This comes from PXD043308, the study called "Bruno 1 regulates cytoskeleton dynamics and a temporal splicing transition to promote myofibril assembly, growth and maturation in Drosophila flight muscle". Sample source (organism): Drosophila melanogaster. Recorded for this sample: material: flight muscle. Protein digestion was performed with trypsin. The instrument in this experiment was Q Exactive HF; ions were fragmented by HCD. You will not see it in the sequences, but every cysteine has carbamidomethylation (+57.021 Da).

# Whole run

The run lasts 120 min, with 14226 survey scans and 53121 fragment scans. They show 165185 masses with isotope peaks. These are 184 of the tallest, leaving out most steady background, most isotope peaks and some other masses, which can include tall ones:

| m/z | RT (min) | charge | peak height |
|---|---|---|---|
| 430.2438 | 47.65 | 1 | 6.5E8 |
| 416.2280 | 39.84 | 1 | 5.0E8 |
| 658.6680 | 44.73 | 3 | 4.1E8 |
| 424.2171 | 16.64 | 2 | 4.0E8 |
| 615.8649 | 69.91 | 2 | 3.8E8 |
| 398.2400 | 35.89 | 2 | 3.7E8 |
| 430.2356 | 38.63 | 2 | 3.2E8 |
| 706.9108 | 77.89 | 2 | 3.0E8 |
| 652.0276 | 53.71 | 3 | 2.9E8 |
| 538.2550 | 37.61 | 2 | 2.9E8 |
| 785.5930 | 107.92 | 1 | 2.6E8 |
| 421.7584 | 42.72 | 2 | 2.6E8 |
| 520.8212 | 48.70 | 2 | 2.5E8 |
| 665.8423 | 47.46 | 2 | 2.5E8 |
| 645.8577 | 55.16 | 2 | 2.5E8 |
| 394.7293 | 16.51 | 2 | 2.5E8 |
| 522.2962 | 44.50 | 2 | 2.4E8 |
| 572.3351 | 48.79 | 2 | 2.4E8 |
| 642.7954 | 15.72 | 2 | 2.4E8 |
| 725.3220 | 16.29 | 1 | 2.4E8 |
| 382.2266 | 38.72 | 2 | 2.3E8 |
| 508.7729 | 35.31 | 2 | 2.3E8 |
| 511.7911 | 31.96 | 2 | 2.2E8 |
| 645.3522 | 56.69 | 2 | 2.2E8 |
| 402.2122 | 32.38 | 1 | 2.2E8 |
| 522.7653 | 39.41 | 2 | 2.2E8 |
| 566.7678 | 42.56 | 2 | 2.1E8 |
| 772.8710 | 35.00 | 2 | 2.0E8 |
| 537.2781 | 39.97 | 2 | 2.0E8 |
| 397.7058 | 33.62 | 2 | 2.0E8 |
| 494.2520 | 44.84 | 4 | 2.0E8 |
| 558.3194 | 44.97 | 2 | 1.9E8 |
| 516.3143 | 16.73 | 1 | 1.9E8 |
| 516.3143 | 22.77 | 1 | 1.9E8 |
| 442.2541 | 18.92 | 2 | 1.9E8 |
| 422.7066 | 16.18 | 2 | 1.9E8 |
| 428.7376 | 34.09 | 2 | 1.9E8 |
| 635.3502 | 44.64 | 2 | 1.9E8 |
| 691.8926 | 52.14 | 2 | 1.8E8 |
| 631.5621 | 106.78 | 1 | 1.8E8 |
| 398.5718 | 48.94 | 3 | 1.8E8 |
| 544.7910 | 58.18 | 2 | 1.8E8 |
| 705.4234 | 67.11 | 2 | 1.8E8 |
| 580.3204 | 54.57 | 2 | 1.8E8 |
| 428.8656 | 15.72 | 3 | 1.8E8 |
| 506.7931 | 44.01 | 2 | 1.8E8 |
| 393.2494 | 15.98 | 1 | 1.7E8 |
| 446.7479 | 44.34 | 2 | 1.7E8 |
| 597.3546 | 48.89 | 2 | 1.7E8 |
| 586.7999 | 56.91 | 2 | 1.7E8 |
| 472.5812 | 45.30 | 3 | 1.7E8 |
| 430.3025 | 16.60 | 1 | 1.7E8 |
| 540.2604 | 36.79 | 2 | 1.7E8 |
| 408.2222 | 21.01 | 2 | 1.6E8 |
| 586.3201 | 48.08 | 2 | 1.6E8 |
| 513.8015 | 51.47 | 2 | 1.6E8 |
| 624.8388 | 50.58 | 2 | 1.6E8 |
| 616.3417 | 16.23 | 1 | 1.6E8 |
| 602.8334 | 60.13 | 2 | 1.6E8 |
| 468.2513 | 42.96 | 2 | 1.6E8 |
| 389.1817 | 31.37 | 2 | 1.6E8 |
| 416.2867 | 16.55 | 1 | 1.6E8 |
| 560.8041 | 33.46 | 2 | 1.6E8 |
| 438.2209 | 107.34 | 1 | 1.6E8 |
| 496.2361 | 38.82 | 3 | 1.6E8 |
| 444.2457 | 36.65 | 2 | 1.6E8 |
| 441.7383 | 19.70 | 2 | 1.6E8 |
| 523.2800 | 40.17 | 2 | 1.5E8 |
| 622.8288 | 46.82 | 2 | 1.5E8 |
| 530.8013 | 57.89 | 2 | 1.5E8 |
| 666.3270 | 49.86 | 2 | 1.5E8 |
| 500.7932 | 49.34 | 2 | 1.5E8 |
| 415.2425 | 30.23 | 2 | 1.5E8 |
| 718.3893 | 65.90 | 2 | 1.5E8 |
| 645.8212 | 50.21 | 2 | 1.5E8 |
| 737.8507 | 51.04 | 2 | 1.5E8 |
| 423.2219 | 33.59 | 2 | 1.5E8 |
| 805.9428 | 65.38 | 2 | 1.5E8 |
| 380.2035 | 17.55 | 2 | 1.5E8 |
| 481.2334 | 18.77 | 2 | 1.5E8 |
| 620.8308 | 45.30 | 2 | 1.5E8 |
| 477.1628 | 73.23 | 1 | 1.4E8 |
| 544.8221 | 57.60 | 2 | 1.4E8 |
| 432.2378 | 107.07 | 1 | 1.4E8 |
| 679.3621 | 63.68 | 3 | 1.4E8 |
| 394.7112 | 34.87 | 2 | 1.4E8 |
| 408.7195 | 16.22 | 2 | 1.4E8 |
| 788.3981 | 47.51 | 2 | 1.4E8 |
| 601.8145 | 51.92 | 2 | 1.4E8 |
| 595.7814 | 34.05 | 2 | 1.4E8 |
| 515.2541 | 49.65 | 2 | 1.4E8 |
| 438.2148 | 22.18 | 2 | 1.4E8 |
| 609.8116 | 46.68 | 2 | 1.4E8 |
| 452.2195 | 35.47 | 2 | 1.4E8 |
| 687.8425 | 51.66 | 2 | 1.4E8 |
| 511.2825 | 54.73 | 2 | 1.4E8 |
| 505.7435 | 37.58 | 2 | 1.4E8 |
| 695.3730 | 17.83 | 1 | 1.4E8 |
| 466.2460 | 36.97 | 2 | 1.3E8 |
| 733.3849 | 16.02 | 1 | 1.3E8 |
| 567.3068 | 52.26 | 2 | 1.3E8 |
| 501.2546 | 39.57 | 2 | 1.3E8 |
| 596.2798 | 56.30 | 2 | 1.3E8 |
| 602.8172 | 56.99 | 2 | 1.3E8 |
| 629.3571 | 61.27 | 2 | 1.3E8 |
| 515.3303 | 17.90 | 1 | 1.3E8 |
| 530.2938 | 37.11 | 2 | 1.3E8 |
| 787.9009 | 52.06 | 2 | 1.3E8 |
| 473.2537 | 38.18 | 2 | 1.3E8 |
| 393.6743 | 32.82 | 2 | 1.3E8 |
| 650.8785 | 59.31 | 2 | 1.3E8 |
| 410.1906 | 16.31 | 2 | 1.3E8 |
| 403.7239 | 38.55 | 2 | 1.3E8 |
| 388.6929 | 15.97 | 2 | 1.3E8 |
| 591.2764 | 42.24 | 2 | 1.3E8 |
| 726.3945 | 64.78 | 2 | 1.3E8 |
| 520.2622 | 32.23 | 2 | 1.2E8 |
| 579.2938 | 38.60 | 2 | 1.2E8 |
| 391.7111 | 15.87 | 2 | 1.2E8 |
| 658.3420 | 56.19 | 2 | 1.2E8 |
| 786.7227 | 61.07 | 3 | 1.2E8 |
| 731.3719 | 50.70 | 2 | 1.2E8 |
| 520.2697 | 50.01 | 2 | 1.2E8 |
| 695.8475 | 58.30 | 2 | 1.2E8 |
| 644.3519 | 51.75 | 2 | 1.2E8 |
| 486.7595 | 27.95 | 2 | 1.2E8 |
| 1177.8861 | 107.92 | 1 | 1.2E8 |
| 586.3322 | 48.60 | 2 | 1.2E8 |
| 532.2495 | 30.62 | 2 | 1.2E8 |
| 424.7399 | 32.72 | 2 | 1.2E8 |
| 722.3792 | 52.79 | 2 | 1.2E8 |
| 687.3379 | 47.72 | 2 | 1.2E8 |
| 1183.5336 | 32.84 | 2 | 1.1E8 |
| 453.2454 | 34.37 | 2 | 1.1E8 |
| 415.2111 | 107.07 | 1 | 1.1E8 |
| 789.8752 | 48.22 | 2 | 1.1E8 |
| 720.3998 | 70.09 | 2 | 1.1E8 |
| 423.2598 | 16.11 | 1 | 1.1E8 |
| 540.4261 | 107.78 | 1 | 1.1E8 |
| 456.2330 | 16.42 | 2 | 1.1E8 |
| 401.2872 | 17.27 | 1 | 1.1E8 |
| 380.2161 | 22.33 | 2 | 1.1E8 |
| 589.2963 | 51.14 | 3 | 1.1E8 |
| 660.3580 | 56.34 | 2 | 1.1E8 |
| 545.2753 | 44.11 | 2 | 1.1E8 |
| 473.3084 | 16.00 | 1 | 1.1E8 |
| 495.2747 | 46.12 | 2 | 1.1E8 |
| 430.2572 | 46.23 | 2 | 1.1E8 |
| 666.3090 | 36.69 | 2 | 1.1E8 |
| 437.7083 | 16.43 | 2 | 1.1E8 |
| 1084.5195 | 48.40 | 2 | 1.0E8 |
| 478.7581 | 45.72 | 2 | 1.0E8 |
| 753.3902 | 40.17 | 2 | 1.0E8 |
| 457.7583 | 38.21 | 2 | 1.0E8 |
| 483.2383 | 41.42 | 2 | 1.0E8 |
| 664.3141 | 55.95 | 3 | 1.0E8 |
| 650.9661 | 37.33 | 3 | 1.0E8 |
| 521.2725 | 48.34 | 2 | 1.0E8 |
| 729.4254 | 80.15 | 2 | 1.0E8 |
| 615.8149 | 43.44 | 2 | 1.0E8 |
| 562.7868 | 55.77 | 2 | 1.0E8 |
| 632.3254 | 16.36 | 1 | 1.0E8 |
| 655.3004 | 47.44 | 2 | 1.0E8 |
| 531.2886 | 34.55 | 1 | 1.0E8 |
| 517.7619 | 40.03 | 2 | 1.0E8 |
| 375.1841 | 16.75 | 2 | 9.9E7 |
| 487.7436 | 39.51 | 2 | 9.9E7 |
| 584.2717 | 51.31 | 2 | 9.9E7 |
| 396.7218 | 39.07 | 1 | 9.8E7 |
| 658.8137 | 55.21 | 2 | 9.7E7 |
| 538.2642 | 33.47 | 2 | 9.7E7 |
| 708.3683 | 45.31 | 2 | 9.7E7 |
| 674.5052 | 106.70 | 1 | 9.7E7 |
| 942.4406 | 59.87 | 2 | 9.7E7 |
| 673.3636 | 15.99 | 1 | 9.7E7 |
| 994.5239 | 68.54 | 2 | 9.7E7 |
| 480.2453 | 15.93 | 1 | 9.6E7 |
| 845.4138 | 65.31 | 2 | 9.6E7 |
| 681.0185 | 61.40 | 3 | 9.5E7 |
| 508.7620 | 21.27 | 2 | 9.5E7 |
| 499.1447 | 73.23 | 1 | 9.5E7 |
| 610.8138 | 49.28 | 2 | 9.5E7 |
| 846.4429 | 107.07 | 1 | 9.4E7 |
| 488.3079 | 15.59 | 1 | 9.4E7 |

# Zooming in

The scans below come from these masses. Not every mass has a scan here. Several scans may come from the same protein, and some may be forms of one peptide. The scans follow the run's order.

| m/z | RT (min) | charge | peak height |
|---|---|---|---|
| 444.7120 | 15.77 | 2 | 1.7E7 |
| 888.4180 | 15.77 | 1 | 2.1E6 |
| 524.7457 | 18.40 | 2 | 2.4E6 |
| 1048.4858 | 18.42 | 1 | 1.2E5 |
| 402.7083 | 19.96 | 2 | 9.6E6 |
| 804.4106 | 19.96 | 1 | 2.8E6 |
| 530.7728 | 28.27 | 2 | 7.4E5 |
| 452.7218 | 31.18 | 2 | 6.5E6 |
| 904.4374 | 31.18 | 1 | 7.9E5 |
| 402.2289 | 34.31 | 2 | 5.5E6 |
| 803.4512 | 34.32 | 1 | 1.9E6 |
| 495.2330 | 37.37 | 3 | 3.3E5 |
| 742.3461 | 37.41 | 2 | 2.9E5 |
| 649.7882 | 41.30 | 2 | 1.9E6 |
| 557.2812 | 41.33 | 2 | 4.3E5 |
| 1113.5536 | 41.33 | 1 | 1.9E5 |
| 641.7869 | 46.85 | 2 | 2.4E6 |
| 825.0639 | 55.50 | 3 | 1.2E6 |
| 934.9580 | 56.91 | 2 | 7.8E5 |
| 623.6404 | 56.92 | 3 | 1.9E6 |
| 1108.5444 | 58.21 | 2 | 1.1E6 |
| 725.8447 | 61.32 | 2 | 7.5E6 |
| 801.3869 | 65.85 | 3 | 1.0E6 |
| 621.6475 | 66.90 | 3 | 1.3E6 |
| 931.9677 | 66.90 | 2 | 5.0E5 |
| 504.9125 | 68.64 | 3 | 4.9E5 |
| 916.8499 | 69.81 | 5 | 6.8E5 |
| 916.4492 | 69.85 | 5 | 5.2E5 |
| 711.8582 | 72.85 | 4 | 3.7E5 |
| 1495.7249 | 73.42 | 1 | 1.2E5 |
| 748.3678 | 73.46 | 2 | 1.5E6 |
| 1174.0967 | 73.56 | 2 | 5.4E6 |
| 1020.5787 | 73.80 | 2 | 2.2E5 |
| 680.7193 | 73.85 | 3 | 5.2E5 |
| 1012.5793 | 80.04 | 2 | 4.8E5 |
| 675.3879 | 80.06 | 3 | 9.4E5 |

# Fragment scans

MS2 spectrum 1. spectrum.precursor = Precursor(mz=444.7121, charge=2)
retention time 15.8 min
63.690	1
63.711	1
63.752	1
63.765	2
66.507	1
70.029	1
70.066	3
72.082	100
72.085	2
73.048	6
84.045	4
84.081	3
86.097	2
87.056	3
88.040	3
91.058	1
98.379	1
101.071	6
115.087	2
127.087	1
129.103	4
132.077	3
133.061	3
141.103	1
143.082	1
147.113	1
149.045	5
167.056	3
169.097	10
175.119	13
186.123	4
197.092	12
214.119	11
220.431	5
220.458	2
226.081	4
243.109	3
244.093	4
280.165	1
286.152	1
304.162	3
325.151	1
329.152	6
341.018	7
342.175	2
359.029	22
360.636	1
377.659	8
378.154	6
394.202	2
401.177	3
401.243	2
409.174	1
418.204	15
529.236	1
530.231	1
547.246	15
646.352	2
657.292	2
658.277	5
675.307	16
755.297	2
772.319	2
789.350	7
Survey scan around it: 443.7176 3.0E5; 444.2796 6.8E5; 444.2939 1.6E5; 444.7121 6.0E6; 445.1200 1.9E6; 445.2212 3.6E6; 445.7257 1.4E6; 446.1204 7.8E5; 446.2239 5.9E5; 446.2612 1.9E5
Call: VNQENER
Conf.: almost certain
Ions assigned: 72.082 immonium V, 675.307 y_5, 547.246 y_4, 418.204 y_3, 175.119 y_1, 197.092 b_2-NH3, 214.119 b_2, 789.350 y_6, 101.071 immonium Q, 329.152 y_5-H2O++, 658.277 y_5-NH3, 84.045 immonium E-H2O, 186.123 a_2, 226.081 internal EN-H2O, 244.093 internal EN, 243.109 internal NQ, 87.056 immonium N, 304.162 y_2, 401.177 y_3-NH3, 657.292 y_5-H2O, 772.319 y_6-NH3, 342.175 b_3, 529.236 y_4-H2O, 286.152 y_2-H2O, 325.151 b_3-NH3

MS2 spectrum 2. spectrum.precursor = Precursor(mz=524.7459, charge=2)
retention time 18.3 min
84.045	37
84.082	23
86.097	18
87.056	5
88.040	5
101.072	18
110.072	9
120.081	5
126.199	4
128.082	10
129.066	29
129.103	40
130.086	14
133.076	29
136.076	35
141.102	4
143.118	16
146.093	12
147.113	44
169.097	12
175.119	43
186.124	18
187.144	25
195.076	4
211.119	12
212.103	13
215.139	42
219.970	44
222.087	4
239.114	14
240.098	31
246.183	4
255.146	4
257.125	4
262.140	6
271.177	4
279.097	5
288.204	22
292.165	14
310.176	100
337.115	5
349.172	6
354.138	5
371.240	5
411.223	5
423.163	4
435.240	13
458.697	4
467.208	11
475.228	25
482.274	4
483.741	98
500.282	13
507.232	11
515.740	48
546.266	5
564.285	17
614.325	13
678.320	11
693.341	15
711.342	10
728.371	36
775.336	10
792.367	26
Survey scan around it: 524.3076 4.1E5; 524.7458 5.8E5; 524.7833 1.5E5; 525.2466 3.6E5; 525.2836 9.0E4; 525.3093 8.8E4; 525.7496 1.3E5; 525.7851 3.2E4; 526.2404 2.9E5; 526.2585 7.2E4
Call: QQNNEM[Oxidation]LR
Conf.: almost certain
Ions assigned: 515.740 p-H2O++, 175.119 y_1, 84.045 immonium E-H2O, 728.371 y_6-CH4SO, 240.098 b_2-NH3, 792.367 y_6, 288.204 y_2, 86.097 immonium L/I, 101.072 a_1, 564.285 y_4, 239.114 b_2-H2O, 614.325 y_5-CH4SO, 500.282 y_4-CH4SO, 435.240 y_3, 678.320 y_5, 775.336 y_6-NH3, 354.138 b_3-NH3, 87.056 immonium N, 371.240 y_3-CH4SO, 546.266 y_4-H2O, 257.125 b_2, 271.177 y_2-NH3

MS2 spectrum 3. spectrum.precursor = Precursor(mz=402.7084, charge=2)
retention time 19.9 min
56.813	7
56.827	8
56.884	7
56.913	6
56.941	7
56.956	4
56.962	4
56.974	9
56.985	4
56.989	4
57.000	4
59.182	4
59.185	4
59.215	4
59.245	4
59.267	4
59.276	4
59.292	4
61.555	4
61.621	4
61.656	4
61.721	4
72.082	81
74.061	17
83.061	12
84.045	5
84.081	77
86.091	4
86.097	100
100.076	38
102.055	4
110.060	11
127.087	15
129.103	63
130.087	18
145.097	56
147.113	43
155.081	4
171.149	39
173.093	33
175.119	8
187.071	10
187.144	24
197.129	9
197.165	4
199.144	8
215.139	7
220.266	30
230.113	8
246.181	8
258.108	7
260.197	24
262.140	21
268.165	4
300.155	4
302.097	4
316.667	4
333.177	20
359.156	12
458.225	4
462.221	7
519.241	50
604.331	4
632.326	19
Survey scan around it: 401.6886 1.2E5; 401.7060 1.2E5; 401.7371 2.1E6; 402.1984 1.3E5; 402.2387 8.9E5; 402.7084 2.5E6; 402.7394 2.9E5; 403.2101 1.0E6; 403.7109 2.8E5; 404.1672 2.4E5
Call: ATLGEADK
Conf.: almost certain
Ions assigned: 86.097 immonium L/I, 84.081 immonium K-NH3, 129.103 y_1-H2O, 145.097 a_2, 519.241 y_5, 147.113 y_1, 173.093 b_2, 262.140 y_2, 333.177 y_3, 632.326 y_6, 130.087 y_1-NH3, 74.061 immonium T, 258.108 internal GEA, 462.221 y_4, 84.045 immonium E-H2O, 268.165 b_3-H2O, 300.155 internal LGE, 155.081 b_2-H2O, 316.667 y_6++, 102.055 immonium E

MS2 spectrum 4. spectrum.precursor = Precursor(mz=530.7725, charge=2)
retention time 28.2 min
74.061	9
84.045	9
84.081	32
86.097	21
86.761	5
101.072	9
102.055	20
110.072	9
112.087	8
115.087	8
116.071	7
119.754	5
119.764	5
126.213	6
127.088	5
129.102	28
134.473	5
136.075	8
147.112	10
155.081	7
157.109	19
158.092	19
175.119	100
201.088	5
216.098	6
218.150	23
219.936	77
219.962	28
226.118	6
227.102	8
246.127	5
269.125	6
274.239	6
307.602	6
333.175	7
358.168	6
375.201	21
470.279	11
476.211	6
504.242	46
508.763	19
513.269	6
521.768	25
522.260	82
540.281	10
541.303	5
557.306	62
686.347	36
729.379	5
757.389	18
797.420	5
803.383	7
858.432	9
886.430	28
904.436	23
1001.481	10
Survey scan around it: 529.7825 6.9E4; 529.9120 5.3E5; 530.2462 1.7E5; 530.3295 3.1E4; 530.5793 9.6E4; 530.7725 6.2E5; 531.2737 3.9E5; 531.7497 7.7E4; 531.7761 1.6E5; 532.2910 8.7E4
Call: RTALDEAER
Conf.: almost certain
Ions assigned: 175.119 y_1, 522.260 p-NH3++, 557.306 b_5, 504.242 y_4, 686.347 b_6, 886.430 b_8, 521.768 p-H2O++, 904.436 y_8, 375.201 y_3, 86.097 immonium L/I, 102.055 immonium E, 157.109 y_1-H2O, 158.092 y_1-NH3, 757.389 b_7, 540.281 b_5-NH3, 858.432 a_8, 74.061 immonium T, 84.045 immonium E-H2O, 112.087 immonium R-NH3, 803.383 y_7, 358.168 y_3-NH3, 201.088 internal EA

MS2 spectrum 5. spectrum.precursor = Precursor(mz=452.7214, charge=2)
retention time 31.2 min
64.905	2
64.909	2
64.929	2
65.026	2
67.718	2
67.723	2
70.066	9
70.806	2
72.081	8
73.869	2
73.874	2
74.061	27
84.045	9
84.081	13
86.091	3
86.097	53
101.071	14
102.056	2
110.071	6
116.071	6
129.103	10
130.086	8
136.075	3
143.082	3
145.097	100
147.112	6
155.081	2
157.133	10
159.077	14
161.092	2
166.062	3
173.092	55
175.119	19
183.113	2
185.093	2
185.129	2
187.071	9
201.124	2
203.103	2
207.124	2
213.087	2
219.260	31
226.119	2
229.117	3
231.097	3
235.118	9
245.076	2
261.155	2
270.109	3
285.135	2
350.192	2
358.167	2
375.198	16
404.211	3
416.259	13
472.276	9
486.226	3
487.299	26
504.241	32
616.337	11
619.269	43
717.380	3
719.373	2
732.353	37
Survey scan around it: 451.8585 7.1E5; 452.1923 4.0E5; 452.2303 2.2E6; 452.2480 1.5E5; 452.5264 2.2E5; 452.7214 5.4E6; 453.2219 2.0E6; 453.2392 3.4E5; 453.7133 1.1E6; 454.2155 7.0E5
Compared with scan 4, this peptide measures about 156.10 Da lighter. Recurring here: that scan's y_1, y_3 and y_4.
Call: TALDEAER
Conf.: almost certain
Ions assigned: 145.097 a_2, 173.092 b_2, 86.097 immonium L/I, 619.269 y_5, 732.353 y_6, 504.241 y_4, 74.061 a_1, 175.119 y_1, 375.198 y_3, 157.133 internal AL-CO, 84.045 immonium E-H2O, 486.226 y_4-H2O, 229.117 internal LD, 245.076 internal DE, 155.081 b_2-H2O, 102.056 immonium E, 201.124 internal LD-CO, 185.129 internal AL

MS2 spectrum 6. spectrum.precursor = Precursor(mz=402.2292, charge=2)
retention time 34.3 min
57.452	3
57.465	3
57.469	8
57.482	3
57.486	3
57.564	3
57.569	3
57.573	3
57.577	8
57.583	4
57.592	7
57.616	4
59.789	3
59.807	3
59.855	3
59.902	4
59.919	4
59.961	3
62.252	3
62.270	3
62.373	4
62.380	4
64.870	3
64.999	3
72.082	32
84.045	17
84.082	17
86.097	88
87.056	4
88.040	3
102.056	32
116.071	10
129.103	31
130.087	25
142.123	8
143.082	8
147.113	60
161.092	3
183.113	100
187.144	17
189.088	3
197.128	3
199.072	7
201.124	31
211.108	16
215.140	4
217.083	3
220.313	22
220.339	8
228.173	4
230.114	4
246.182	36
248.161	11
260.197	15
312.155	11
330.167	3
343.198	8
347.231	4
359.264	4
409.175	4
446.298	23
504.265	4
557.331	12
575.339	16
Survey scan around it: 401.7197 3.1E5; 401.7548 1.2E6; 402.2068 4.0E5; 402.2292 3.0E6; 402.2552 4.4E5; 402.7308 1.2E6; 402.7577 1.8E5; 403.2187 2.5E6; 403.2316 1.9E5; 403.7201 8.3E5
Call: EVESIVK
Conf.: almost certain
Ions assigned: 86.097 immonium L/I, 147.113 y_1, 246.182 y_2, 72.082 immonium V, 102.056 a_1, 129.103 y_1-H2O, 201.124 a_2, 130.087 y_1-NH3, 446.298 y_4, 84.045 immonium E-H2O, 84.082 immonium K-NH3, 211.108 b_2-H2O, 575.339 y_5, 557.331 y_5-H2O, 199.072 internal ES-H2O, 215.140 y_4-NH3++, 359.264 y_3, 228.173 y_2-H2O, 217.083 internal ES, 330.167 a_3, 189.088 internal ES-CO

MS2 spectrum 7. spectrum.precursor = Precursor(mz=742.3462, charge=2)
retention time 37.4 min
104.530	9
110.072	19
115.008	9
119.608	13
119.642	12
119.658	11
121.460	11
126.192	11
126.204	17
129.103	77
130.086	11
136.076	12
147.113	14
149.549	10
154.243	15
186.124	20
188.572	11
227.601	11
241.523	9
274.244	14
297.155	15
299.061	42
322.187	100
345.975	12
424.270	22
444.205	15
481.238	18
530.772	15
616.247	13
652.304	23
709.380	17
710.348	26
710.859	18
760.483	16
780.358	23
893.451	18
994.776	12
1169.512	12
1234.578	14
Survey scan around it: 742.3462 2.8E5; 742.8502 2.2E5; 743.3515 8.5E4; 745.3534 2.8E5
Call: GKEEM[Oxidation]LQSQDFR
Conf.: almost certain
Ions assigned: 322.187 y_2, 710.348 p-CH4SO++, 652.304 y_5, 780.358 y_6, 186.124 b_2, 893.451 y_7, 444.205 b_4, 297.155 b_3-H2O, 1169.512 y_9

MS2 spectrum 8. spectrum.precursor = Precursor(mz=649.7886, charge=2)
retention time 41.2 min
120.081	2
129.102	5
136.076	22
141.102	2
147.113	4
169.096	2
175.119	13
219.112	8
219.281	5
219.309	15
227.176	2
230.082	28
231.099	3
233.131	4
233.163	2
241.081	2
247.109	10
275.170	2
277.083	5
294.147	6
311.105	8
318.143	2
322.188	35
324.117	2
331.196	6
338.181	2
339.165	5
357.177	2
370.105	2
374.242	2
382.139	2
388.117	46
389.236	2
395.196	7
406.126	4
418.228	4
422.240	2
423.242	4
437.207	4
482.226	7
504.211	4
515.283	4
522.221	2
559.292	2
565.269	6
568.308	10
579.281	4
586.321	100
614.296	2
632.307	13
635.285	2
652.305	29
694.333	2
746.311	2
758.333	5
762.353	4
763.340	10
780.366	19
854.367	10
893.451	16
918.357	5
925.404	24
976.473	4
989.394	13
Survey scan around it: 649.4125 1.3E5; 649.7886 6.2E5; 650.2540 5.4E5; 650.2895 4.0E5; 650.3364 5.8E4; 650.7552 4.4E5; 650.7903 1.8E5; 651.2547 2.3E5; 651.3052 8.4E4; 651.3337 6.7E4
Relative to scan 7, this peptide measures about 185.12 Da lighter. Shared peaks include that scan's y_2, y_5, y_6 and y_7.
Call: EEM[Oxidation]LQSQDFR
Conf.: almost certain
Ions assigned: 388.117 b_3-H2O, 322.188 y_2, 652.305 y_5, 780.366 y_6, 893.451 y_7, 175.119 y_1, 763.340 y_6-NH3, 565.269 y_4, 406.126 b_3, 437.207 y_3, 762.353 y_6-H2O, 231.099 a_2, 241.081 b_2-H2O, 635.285 y_5-NH3, 318.143 y_5-NH3++, 120.081 immonium F

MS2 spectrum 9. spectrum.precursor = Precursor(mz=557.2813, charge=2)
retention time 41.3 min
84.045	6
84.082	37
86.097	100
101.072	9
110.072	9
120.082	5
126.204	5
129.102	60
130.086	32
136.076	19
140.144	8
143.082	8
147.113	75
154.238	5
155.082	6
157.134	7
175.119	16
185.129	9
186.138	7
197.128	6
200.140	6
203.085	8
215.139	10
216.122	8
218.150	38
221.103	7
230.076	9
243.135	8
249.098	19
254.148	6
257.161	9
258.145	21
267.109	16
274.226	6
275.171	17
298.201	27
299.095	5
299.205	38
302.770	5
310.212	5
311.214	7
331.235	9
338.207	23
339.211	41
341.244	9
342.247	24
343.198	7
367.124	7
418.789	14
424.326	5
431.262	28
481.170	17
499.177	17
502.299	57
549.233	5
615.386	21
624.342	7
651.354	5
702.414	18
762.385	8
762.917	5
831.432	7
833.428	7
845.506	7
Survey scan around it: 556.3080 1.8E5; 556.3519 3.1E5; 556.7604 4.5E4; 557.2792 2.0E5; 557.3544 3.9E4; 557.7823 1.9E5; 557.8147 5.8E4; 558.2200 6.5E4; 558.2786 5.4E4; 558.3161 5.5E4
Call: [Gln->pyro-Glu]-QADNSLAGVQK
Conf.: almost certain
Ions assigned: 86.097 immonium L/I, 147.113 y_1, 129.102 y_1-H2O, 502.299 y_5, 84.082 immonium K-NH3, 130.086 y_1-NH3, 431.262 y_4, 615.386 y_6, 258.145 y_2-NH3, 702.414 y_7, 481.170 b_5-H2O, 275.171 y_2, 499.177 b_5, 185.129 internal LA, 101.072 immonium Q, 230.076 internal DN, 257.161 y_2-H2O, 343.198 y_7-NH3++, 157.134 internal LA-CO, 155.082 a_2, 84.045 a_1

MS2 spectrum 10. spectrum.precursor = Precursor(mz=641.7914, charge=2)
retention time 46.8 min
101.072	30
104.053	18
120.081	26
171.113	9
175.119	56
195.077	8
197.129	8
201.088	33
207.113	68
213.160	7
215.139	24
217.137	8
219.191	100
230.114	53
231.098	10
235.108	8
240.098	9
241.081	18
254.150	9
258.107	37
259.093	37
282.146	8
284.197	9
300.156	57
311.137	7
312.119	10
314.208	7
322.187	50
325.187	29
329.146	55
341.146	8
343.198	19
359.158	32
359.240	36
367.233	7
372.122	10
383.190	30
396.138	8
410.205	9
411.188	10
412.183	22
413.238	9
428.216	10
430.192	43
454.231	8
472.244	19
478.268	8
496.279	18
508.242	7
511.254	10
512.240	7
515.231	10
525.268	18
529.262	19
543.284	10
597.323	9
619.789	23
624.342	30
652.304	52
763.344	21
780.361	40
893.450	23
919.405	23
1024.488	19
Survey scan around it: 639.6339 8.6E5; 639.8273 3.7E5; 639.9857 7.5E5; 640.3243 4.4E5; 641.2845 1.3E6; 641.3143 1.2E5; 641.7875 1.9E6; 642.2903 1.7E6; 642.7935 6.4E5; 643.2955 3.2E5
Compared with scan 8, the neutral mass is about 15.99 Da lighter. Recurring here: scan 8's y_1, y_2, y_5, y_6 and y_7.
Call: EEMLQSQDFR
Conf.: almost certain
Ions assigned: 175.119 y_1, 652.304 y_5, 322.187 y_2, 780.361 y_6, 259.093 b_2, 101.072 immonium Q, 120.081 immonium F, 893.450 y_7, 763.344 y_6-NH3, 1024.488 y_8, 104.053 immonium M, 241.081 b_2-H2O, 372.122 b_3-H2O, 231.098 a_2

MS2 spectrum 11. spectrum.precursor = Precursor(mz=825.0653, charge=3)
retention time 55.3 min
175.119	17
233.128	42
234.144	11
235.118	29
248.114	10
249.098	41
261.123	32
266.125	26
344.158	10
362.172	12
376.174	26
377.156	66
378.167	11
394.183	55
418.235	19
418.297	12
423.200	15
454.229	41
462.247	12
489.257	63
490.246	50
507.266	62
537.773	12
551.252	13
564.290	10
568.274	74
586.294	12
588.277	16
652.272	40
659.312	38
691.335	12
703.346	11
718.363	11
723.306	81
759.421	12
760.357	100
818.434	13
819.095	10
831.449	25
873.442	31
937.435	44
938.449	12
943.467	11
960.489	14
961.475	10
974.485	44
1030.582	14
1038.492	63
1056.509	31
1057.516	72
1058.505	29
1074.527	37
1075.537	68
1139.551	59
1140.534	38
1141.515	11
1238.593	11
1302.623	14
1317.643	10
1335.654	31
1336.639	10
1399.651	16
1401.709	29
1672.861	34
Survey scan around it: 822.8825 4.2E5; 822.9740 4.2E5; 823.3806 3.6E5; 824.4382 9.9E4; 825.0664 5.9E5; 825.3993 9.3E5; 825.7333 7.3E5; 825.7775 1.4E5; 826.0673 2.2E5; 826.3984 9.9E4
Call: QHQIPGGLENPYTTLTANDM[Oxidation]TR
Conf.: almost certain
Ions assigned: 760.357 b_14-NH3++, 723.306 y_6, 568.274 internal PGGLEN, 1057.516 b_10-NH3, 1075.537 y_10-CH4SO, 377.156 b_3-NH3, 1038.492 y_9, 489.257 b_4-H2O, 507.266 b_4, 1139.551 y_10, 394.183 b_3, 490.246 b_4-NH3, 937.435 y_8, 974.485 y_9-CH4SO, 233.128 internal PY-CO, 249.098 b_2-NH3, 454.229 internal LENP, 652.272 y_5, 659.312 b_12-NH3++, 1074.527 b_10, 261.123 internal PY, 1335.654 y_12-CH4SO, 1056.509 b_10-H2O, 873.442 y_8-CH4SO, 376.174 b_3-H2O, 266.125 b_2, 831.449 b_8, 175.119 y_1, 588.277 y_5-CH4SO, 1399.651 y_12, 423.200 y_3, 960.489 b_9, 1302.623 y_11, 362.172 internal PYT, 691.335 y_12-H2O++, 537.773 b_10++, 586.294 b_11++, 1141.515 b_21-NH3++, 1238.593 y_11-CH4SO, 943.467 b_9-NH3, 718.363 b_7, 248.114 b_2-H2O, 344.158 internal PYT-H2O, 1317.643 b_12-NH3

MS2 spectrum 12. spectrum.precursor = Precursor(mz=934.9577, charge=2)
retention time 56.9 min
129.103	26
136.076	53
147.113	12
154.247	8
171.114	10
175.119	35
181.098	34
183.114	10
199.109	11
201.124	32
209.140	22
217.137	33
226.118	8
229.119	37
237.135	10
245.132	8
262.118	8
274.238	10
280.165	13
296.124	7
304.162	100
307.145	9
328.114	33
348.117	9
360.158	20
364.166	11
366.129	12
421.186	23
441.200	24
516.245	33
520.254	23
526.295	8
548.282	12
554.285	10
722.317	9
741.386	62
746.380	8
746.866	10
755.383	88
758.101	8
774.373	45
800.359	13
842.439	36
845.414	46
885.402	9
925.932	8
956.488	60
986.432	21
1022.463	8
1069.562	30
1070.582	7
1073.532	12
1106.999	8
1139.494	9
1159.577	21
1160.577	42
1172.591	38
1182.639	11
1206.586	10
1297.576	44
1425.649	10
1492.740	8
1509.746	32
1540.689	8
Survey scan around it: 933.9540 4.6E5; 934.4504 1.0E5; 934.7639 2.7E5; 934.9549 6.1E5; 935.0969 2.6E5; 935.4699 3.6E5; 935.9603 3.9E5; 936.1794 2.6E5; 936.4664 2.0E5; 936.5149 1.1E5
Call: MLDPDDLINTPKPDER
Conf.: almost certain
Ions assigned: 304.162 y_2, 755.383 y_13++, 741.386 y_6, 956.488 y_8, 774.373 b_14-H2O++, 229.119 internal LD, 842.439 y_7, 175.119 y_1, 181.098 internal TP-H2O, 516.245 y_4, 328.114 internal DPD, 217.137 a_2, 201.124 internal LD-CO, 1509.746 y_13, 1069.562 y_9, 441.200 internal LDPD, 360.158 b_3, 800.359 b_7, 1182.639 y_10, 199.109 internal TP, 554.285 internal PDDLI, 746.866 y_13-NH3++, 171.114 internal TP-CO, 746.380 y_13-H2O++, 245.132 b_2, 1492.740 y_13-NH3

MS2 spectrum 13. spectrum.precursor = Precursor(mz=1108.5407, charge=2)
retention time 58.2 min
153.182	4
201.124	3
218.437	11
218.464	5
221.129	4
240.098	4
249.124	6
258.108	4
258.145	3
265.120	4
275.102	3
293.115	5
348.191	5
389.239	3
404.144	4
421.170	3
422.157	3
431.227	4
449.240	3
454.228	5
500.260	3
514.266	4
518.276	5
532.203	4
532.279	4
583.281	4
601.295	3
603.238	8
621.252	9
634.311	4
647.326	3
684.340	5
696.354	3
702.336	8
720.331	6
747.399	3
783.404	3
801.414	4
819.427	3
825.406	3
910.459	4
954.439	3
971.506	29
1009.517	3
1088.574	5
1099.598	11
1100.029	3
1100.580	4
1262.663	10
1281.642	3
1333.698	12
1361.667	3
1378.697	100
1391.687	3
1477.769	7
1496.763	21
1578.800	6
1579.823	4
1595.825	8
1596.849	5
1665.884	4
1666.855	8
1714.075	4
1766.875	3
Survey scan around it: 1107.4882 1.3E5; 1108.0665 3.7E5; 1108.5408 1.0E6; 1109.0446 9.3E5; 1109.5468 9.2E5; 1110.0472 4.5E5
Call: EYEQAVYAYKPNIEELEK
Conf.: almost certain
Ions assigned: 971.506 y_8, 1496.763 y_12, 1333.698 y_11, 1099.598 y_9, 1262.663 y_10, 621.252 b_5, 1595.825 y_13, 603.238 b_5-H2O, 1666.855 y_14, 1578.800 y_13-NH3, 293.115 b_2, 454.228 internal PNIE, 518.276 y_4, 265.120 a_2, 404.144 b_3-H2O, 532.203 b_4-H2O, 275.102 b_2-H2O, 1100.029 p-NH3++, 389.239 y_3, 421.170 internal YEQ, 647.326 y_5, 422.157 b_3, 696.354 internal PNIEEL, 258.145 y_2-H2O
Apparently also in the isolation window: TFVTTSTVPGSQVYIQETTR (2+, m/z 1108.07): 249.124 b_2, 348.191 b_3, 449.240 b_4, 634.311 y_5, 747.399 y_6, 910.459 y_7, 1281.642 y_11, 1378.697 y_12, 1477.769 y_13

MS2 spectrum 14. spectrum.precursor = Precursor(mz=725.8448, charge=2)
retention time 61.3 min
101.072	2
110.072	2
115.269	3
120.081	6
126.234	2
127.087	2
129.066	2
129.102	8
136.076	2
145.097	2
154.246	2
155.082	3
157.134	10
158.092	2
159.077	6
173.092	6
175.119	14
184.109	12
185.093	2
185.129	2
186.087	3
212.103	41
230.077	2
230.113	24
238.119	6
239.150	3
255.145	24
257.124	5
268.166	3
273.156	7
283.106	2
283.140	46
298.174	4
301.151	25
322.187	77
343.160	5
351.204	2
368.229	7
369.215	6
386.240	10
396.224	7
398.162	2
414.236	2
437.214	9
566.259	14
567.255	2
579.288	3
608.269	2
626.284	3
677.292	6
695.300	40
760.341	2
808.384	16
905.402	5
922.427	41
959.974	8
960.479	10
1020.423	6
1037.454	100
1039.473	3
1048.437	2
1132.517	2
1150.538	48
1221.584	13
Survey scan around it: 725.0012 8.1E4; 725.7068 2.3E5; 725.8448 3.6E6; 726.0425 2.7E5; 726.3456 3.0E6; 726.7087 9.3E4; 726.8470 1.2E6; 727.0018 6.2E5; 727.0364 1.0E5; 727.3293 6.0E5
Call: AGTAIDNIEEDFR
Conf.: almost certain
Ions assigned: 1037.454 y_8, 322.187 y_2, 1150.538 y_9, 283.140 b_4-H2O, 922.427 y_7, 212.103 b_3-H2O, 695.300 y_5, 301.151 b_4, 230.113 b_3, 808.384 y_6, 175.119 y_1, 566.259 y_4, 1221.584 y_10, 386.240 a_5, 157.134 internal AI-CO, 437.214 y_3, 273.156 a_4, 396.224 b_5-H2O, 120.081 immonium F, 1020.423 y_8-NH3, 677.292 y_5-H2O, 159.077 internal GT, 173.092 internal TA, 343.160 internal IDN, 905.402 y_7-NH3, 155.082 internal TA-H2O, 626.284 b_7-NH3, 185.129 internal AI, 129.066 b_2, 1132.517 y_9-H2O, 158.092 y_1-NH3, 567.255 y_9-NH3++, 414.236 b_5, 145.097 internal TA-CO, 230.077 internal DN, 101.072 a_2

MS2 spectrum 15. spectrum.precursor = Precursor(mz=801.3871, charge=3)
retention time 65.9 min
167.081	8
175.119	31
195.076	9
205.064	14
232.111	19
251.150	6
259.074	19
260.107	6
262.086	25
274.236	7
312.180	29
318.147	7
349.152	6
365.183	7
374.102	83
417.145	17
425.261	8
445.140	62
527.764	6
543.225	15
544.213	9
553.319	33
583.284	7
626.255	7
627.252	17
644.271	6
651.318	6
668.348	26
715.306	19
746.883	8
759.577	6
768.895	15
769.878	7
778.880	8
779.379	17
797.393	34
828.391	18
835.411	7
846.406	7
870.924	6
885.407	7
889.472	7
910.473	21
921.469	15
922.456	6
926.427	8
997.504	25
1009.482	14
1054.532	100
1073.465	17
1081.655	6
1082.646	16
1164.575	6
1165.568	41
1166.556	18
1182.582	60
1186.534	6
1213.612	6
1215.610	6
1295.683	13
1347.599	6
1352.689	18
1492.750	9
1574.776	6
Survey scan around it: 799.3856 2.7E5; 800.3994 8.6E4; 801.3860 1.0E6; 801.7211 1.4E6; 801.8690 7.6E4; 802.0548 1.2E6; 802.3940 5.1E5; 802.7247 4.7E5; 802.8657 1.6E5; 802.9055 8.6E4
Call: QM[Oxidation]DAVTAIGM[Oxidation]GLQGSLEDQLHR
Conf.: almost certain
Ions assigned: 1054.532 y_9, 374.102 b_3-NH3, 445.140 b_4-NH3, 1182.582 y_10, 1165.568 y_10-NH3, 797.393 y_6, 553.319 y_4, 175.119 y_1, 312.180 y_2, 668.348 y_5, 262.086 internal GM[Oxidation]G, 997.504 y_8, 910.473 y_7, 259.074 b_2-NH3, 715.306 b_7-H2O, 828.391 b_8-H2O, 1352.689 y_12, 779.379 y_6-H2O, 543.225 b_5-H2O, 921.469 y_17++, 205.064 internal GM[Oxidation], 1295.683 y_11, 544.213 b_5-NH3, 1492.750 y_14-CH4SO, 425.261 y_3, 778.880 y_14++, 746.883 y_14-CH4SO++, 835.411 y_15++, 885.407 b_9-H2O, 769.878 y_14-H2O++, 318.147 internal IGM[Oxidation], 583.284 y_10-NH3++, 846.406 b_8, 870.924 y_16++, 651.318 y_5-NH3, 1164.575 y_10-H2O, 644.271 b_6-H2O, 251.150 internal LH, 527.764 y_9++

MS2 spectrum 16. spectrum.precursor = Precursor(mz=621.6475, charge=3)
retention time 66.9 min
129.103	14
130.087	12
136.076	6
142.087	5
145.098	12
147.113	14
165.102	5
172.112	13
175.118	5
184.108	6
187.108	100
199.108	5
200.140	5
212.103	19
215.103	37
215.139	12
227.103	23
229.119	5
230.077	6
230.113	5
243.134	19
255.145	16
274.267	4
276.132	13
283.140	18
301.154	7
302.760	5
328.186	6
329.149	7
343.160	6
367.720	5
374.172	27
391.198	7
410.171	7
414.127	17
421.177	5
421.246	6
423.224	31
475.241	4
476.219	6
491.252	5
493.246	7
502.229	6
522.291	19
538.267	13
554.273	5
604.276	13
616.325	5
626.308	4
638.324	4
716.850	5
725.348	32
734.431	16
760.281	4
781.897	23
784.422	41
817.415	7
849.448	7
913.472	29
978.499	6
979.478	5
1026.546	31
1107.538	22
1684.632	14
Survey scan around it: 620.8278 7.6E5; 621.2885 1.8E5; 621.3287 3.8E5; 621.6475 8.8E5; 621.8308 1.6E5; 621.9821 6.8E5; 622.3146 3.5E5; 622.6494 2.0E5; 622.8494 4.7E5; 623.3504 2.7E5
Compared with scan 14, this peptide measures about 412.25 Da heavier. Shared peaks include that scan's b_3 and b_4. Shifted by that mass: that scan's y_2 to 734.431 (y_6 here), y_3 to 849.448 (y_7 here), y_4 to 978.499 (y_8 here), y_5 to 1107.538 (y_9 here).
Call: AGTAIDNIEEDFRNGLK
Conf.: almost certain
Ions assigned: 725.348 y_12++, 781.897 y_13++, 1107.538 y_9, 212.103 b_3-H2O, 283.140 b_4-H2O, 734.431 y_6, 129.103 y_1-H2O, 147.113 y_1, 130.087 y_1-NH3, 817.415 y_14++, 301.154 b_4, 849.448 y_7, 978.499 y_8, 343.160 internal IDN, 367.720 y_6++, 554.273 y_9++, 716.850 b_13++, 230.113 b_3, 475.241 internal FRNG

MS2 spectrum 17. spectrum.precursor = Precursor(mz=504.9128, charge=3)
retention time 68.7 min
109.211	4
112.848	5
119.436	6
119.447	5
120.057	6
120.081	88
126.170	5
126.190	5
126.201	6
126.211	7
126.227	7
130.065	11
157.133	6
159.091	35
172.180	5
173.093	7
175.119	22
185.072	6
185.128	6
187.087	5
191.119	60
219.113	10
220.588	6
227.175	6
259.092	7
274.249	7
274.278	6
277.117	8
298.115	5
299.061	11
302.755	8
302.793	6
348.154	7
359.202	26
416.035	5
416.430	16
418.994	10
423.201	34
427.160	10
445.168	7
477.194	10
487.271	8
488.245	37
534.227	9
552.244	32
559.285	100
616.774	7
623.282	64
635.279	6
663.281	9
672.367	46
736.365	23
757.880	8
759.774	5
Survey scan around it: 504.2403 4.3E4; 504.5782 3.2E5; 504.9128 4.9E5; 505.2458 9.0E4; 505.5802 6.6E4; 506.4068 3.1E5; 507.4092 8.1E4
Call: AFEEWLLAETM[Oxidation]R picked at isotope +1
Conf.: almost certain
Ions assigned: 559.285 y_5-CH4SO, 120.081 immonium F, 623.282 y_5, 191.119 a_2, 672.367 y_6-CH4SO, 488.245 y_4-CH4SO, 159.091 immonium W, 423.201 y_3, 552.244 y_4, 359.202 y_3-CH4SO, 736.365 y_6, 175.119 y_1, 219.113 b_2, 427.160 internal EEW-H2O, 477.194 b_4, 663.281 b_5, 277.117 internal FE, 445.168 internal EEW, 259.092 internal EE, 348.154 b_3, 635.279 a_5, 185.128 internal LA, 227.175 internal LL, 157.133 internal LA-CO

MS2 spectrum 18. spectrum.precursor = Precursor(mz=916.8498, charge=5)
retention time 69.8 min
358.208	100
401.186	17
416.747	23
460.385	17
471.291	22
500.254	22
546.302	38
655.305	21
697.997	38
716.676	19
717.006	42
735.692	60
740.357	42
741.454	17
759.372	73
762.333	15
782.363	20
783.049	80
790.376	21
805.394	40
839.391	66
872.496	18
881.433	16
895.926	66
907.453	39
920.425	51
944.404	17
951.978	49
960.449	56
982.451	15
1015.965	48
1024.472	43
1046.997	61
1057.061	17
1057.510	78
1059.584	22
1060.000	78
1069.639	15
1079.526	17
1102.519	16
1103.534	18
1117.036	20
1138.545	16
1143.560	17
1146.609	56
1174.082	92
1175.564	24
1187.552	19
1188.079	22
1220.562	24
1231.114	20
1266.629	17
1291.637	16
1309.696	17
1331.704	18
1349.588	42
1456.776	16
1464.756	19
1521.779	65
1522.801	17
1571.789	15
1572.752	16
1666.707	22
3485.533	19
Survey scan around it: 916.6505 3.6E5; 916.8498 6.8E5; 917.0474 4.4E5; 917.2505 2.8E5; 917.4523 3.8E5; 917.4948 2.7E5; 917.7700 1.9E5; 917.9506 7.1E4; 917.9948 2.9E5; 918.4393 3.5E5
Call: KHEAFESDLAAHQDRVEQ[Deamidated]IAAIAQELNTLEYHDCVSVNAR picked at isotope +1
Conf.: about even
Not ruled out: KHEAFESDLAAHQDRVEQIAAIAQELNTLEYHDCVSVNAR picked at isotope +2 [less likely]; KHEAFESDLAAHQ[Deamidated]DRVEQIAAIAQELNTLEYHDCVSVNAR picked at isotope +1 [less likely]
Either deamidation, or the instrument picked a heavier isotope.
Ions assigned (top candidate): 1060.000 y_18++, 1057.510 b_9, 895.926 y_15++, 839.391 y_14++, 1046.997 b_18++, 960.449 y_16++, 920.425 y_8, 1015.965 y_17-NH3++, 1024.472 y_17++, 1349.588 y_11, 805.394 y_7, 546.302 y_5, 1220.562 y_10, 790.376 b_14++, 655.305 b_17+++, 782.363 y_13++, 1231.114 b_22++, 1103.534 b_19++, 944.404 b_8, 1266.629 b_23++, 1143.560 y_20-NH3++, 982.451 b_17++

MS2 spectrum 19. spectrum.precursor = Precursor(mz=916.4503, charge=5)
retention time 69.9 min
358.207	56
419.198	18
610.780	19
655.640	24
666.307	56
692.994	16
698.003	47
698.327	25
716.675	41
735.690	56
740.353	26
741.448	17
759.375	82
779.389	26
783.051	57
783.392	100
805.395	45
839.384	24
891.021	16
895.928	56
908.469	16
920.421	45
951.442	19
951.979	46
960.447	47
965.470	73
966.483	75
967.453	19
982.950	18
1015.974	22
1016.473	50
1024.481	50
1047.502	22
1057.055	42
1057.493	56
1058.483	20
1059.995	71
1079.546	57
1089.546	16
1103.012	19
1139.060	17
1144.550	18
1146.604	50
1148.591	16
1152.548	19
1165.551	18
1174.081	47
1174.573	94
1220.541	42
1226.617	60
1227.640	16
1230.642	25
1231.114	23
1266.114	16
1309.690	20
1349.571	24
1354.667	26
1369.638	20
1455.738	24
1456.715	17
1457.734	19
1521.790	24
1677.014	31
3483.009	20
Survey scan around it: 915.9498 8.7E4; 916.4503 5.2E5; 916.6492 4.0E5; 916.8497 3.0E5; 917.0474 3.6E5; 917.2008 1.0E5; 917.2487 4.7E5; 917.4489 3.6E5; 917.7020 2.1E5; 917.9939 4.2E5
Call: KHEAFESDLAAHQDRVEQIAAIAQELNTLEYHDCVSVNAR
Conf.: highly likely
Ions assigned: 783.392 b_21+++ isotope, 1174.573 b_31+++, 759.375 b_20+++, 1059.995 y_18++, 783.051 b_21+++, 895.928 y_15++, 735.690 b_19+++, 1057.493 b_9, 1016.473 y_17-NH3++ isotope, 1024.481 y_17++, 1174.081 b_21++, 960.447 y_16++, 698.003 b_18+++, 805.395 y_7, 920.421 y_8, 1220.541 y_10, 839.384 y_14++, 1349.571 y_11, 1015.974 y_17-NH3++, 610.780 y_10++, 951.442 y_16-H2O++, 1165.551 b_21-NH3++, 1266.114 b_23++

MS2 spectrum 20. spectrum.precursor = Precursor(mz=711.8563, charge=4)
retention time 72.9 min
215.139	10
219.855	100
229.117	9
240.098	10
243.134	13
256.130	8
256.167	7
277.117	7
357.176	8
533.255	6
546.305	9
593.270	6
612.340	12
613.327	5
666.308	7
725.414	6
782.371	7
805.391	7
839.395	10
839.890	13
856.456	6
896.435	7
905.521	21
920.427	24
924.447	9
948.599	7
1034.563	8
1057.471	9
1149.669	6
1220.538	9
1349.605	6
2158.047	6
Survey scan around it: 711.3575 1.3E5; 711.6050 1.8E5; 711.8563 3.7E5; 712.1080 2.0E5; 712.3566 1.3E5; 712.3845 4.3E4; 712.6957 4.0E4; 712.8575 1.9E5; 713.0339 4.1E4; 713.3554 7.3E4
Call: VEQIAAIAQELNTLEYHDCVSVNAR picked at isotope +1
Conf.: more likely than not
Not ruled out: VEQIAAIAQELN[Deamidated]TLEYHDCVSVNAR [less likely]
Either deamidation, or the instrument picked a heavier isotope.
Ions assigned (top candidate): 920.427 y_8, 839.890 y_14++ isotope, 612.340 b_6, 839.395 y_14++, 546.305 y_5, 1220.538 y_10, 229.117 b_2, 1057.471 y_9, 357.176 b_3, 256.167 internal IAA, 805.391 y_7, 782.371 y_13++, 1349.605 y_11, 725.414 b_7

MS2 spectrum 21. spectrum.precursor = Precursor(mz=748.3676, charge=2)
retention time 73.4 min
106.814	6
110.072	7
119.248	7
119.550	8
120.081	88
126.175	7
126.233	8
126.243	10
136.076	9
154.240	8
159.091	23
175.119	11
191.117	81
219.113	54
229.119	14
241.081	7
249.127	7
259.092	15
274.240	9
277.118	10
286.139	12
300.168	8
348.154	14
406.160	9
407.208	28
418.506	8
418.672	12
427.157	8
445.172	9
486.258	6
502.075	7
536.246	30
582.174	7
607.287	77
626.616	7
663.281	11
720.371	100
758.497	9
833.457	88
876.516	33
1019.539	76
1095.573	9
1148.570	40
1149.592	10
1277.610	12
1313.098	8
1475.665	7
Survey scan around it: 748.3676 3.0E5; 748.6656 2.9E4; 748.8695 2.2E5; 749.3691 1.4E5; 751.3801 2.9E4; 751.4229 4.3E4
Call: AFEEWLLAETMR
Conf.: almost certain
Ions assigned: 720.371 y_6, 833.457 y_7, 120.081 immonium F, 191.117 a_2, 607.287 y_5, 1019.539 y_8, 219.113 b_2, 1148.570 y_9, 536.246 y_4, 407.208 y_3, 159.091 immonium W, 259.092 internal EE, 348.154 b_3, 1277.610 y_10, 175.119 y_1, 663.281 b_5, 277.118 internal FE, 406.160 internal FEE, 445.172 internal EEW, 241.081 internal EE-H2O

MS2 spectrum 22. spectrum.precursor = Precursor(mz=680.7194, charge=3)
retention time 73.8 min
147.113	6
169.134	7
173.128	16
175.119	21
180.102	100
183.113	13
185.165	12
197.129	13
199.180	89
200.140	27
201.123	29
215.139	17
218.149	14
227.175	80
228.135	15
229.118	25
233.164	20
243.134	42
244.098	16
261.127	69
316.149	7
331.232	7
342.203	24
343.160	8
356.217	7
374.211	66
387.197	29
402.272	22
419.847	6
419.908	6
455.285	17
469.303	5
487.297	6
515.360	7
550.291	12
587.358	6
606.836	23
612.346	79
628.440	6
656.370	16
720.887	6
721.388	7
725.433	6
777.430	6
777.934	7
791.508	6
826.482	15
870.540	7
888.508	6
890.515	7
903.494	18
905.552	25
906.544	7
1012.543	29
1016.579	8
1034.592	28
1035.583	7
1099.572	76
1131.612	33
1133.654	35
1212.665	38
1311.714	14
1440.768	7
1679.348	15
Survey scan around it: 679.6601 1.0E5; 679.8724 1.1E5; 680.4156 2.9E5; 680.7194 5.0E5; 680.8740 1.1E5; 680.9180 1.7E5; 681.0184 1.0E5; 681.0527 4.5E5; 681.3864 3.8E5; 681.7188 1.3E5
Call: LM[Oxidation]LLLEVISGETLPKPDR
Conf.: almost certain
Ions assigned: 612.346 y_5, 1099.572 y_10, 261.127 b_2, 374.211 b_3, 1212.665 y_11, 387.197 y_3, 1012.543 y_9, 342.203 internal LEV, 606.836 y_11++, 175.119 y_1, 455.285 internal LLEV, 656.370 y_12++, 826.482 y_7, 1311.714 y_12, 197.129 b_2-CH4SO, 550.291 y_10++, 356.217 internal LLE, 721.388 y_13++ isotope, 777.934 y_14++ isotope, 890.515 y_16++, 1440.768 y_13, 777.430 y_14++, 720.887 y_13++, 725.433 y_6, 487.297 b_4, 469.303 internal LLLE

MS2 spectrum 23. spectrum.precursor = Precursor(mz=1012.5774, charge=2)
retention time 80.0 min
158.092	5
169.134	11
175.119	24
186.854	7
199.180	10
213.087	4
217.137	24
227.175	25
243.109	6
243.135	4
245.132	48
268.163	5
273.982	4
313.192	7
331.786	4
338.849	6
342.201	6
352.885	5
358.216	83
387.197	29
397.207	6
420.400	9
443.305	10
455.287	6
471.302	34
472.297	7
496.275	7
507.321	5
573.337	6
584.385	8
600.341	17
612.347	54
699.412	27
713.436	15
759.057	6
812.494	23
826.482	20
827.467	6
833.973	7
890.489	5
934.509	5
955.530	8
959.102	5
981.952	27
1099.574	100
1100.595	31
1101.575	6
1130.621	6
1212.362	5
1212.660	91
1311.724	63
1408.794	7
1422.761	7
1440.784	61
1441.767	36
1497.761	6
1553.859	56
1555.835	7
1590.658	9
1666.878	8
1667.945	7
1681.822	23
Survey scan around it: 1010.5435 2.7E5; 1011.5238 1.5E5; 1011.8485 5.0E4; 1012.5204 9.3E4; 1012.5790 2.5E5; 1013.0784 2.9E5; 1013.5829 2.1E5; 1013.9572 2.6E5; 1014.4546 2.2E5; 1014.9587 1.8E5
Compared with scan 22, this peptide measures about 16.00 Da lighter. Shared peaks include that scan's y_1, y_3, y_5, y_7, y_10, y_11, y_12 and y_13. Moved by the same mass: that scan's b_2 to 245.132, b_3 to 358.216, b_4 to 471.302.
Call: LMLLLEVISGETLPKPDR
Conf.: almost certain
Ions assigned: 1099.574 y_10, 1212.660 y_11, 358.216 b_3, 1311.724 y_12, 1440.784 y_13, 1553.859 y_14, 612.347 y_5, 245.132 b_2, 471.302 b_4, 387.197 y_3, 227.175 internal LL, 217.137 a_2, 175.119 y_1, 812.494 b_7, 826.482 y_7, 713.436 b_6, 199.180 internal LL-CO, 443.305 a_4, 955.530 y_8, 584.385 b_5, 833.973 y_15++, 1422.761 y_13-H2O, 455.287 internal LLEV, 342.201 internal LEV, 158.092 y_1-NH3, 243.135 internal LE, 213.087 internal PD

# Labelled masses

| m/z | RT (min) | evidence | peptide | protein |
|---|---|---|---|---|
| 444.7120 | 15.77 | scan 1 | VNQENER | Actn |
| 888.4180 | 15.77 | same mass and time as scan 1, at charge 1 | VNQENER | Actn |
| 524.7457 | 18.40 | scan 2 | QQNNEM[Oxidation]LR | Actn |
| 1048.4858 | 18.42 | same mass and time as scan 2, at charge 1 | QQNNEM[Oxidation]LR | Actn |
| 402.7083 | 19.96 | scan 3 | ATLGEADK | Actn |
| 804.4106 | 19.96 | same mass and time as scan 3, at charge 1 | ATLGEADK | Actn |
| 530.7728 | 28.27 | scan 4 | RTALDEAER | Actn |
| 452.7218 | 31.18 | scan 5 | TALDEAER | Actn |
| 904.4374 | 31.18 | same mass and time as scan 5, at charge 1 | TALDEAER | Actn |
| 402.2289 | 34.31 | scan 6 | EVESIVK | Actn |
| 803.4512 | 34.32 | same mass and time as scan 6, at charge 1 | EVESIVK | Actn |
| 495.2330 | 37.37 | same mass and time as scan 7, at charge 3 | GKEEM[Oxidation]LQSQDFR | Actn |
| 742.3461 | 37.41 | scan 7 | GKEEM[Oxidation]LQSQDFR | Actn |
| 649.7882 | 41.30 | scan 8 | EEM[Oxidation]LQSQDFR | Actn |
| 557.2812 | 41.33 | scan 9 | [Gln->pyro-Glu]-QADNSLAGVQK | Actn |
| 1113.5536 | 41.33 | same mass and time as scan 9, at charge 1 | [Gln->pyro-Glu]-QADNSLAGVQK | Actn |
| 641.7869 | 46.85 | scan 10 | EEMLQSQDFR | Actn |
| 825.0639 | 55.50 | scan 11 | QHQIPGGLENPYTTLTANDM[Oxidation]TR | Actn |
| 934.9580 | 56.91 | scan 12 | MLDPDDLINTPKPDER | Actn |
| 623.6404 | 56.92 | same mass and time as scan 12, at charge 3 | MLDPDDLINTPKPDER | Actn |
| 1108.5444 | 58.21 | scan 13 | EYEQAVYAYKPNIEELEK | Actn |
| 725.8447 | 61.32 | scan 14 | AGTAIDNIEEDFR | Actn |
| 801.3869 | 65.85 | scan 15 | QM[Oxidation]DAVTAIGM[Oxidation]GLQGSLEDQLHR | Actn |
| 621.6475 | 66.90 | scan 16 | AGTAIDNIEEDFRNGLK | Actn |
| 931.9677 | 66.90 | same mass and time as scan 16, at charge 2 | AGTAIDNIEEDFRNGLK | Actn |
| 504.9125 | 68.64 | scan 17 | AFEEWLLAETM[Oxidation]R picked at isotope +1 | Actn |
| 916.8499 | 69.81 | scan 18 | KHEAFESDLAAHQDRVEQ[Deamidated]IAAIAQELNTLEYHDCVSVNAR picked at isotope +1 (uncertain) | Actn |
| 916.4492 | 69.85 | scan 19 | KHEAFESDLAAHQDRVEQIAAIAQELNTLEYHDCVSVNAR | Actn |
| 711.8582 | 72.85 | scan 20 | VEQIAAIAQELNTLEYHDCVSVNAR picked at isotope +1 (uncertain) | Actn |
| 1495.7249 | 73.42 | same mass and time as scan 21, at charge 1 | AFEEWLLAETMR | Actn |
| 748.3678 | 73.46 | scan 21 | AFEEWLLAETMR | Actn |
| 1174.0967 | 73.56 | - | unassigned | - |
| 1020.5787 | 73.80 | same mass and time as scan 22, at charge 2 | LM[Oxidation]LLLEVISGETLPKPDR | Actn |
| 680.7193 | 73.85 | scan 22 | LM[Oxidation]LLLEVISGETLPKPDR | Actn |
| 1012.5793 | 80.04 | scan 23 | LMLLLEVISGETLPKPDR | Actn |
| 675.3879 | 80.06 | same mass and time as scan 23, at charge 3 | LMLLLEVISGETLPKPDR | Actn |

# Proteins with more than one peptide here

- Scans 1, 2, 3, 4, 5, 6, 7, 8, 9, 10, 11, 12, 13, 14, 15, 16, 17, 18, 19, 20, 21, 22 and 23: 19 peptides of Alpha-actinin, sarcomeric (Actn, P18091). These scans cover residues 51-85, 224-239, 300-306, 333-343, 409-420, 444-455, 468-507, 526-534, 588-595, 606-634, 657-664, 681-702 and 705-722 of its 924 residues.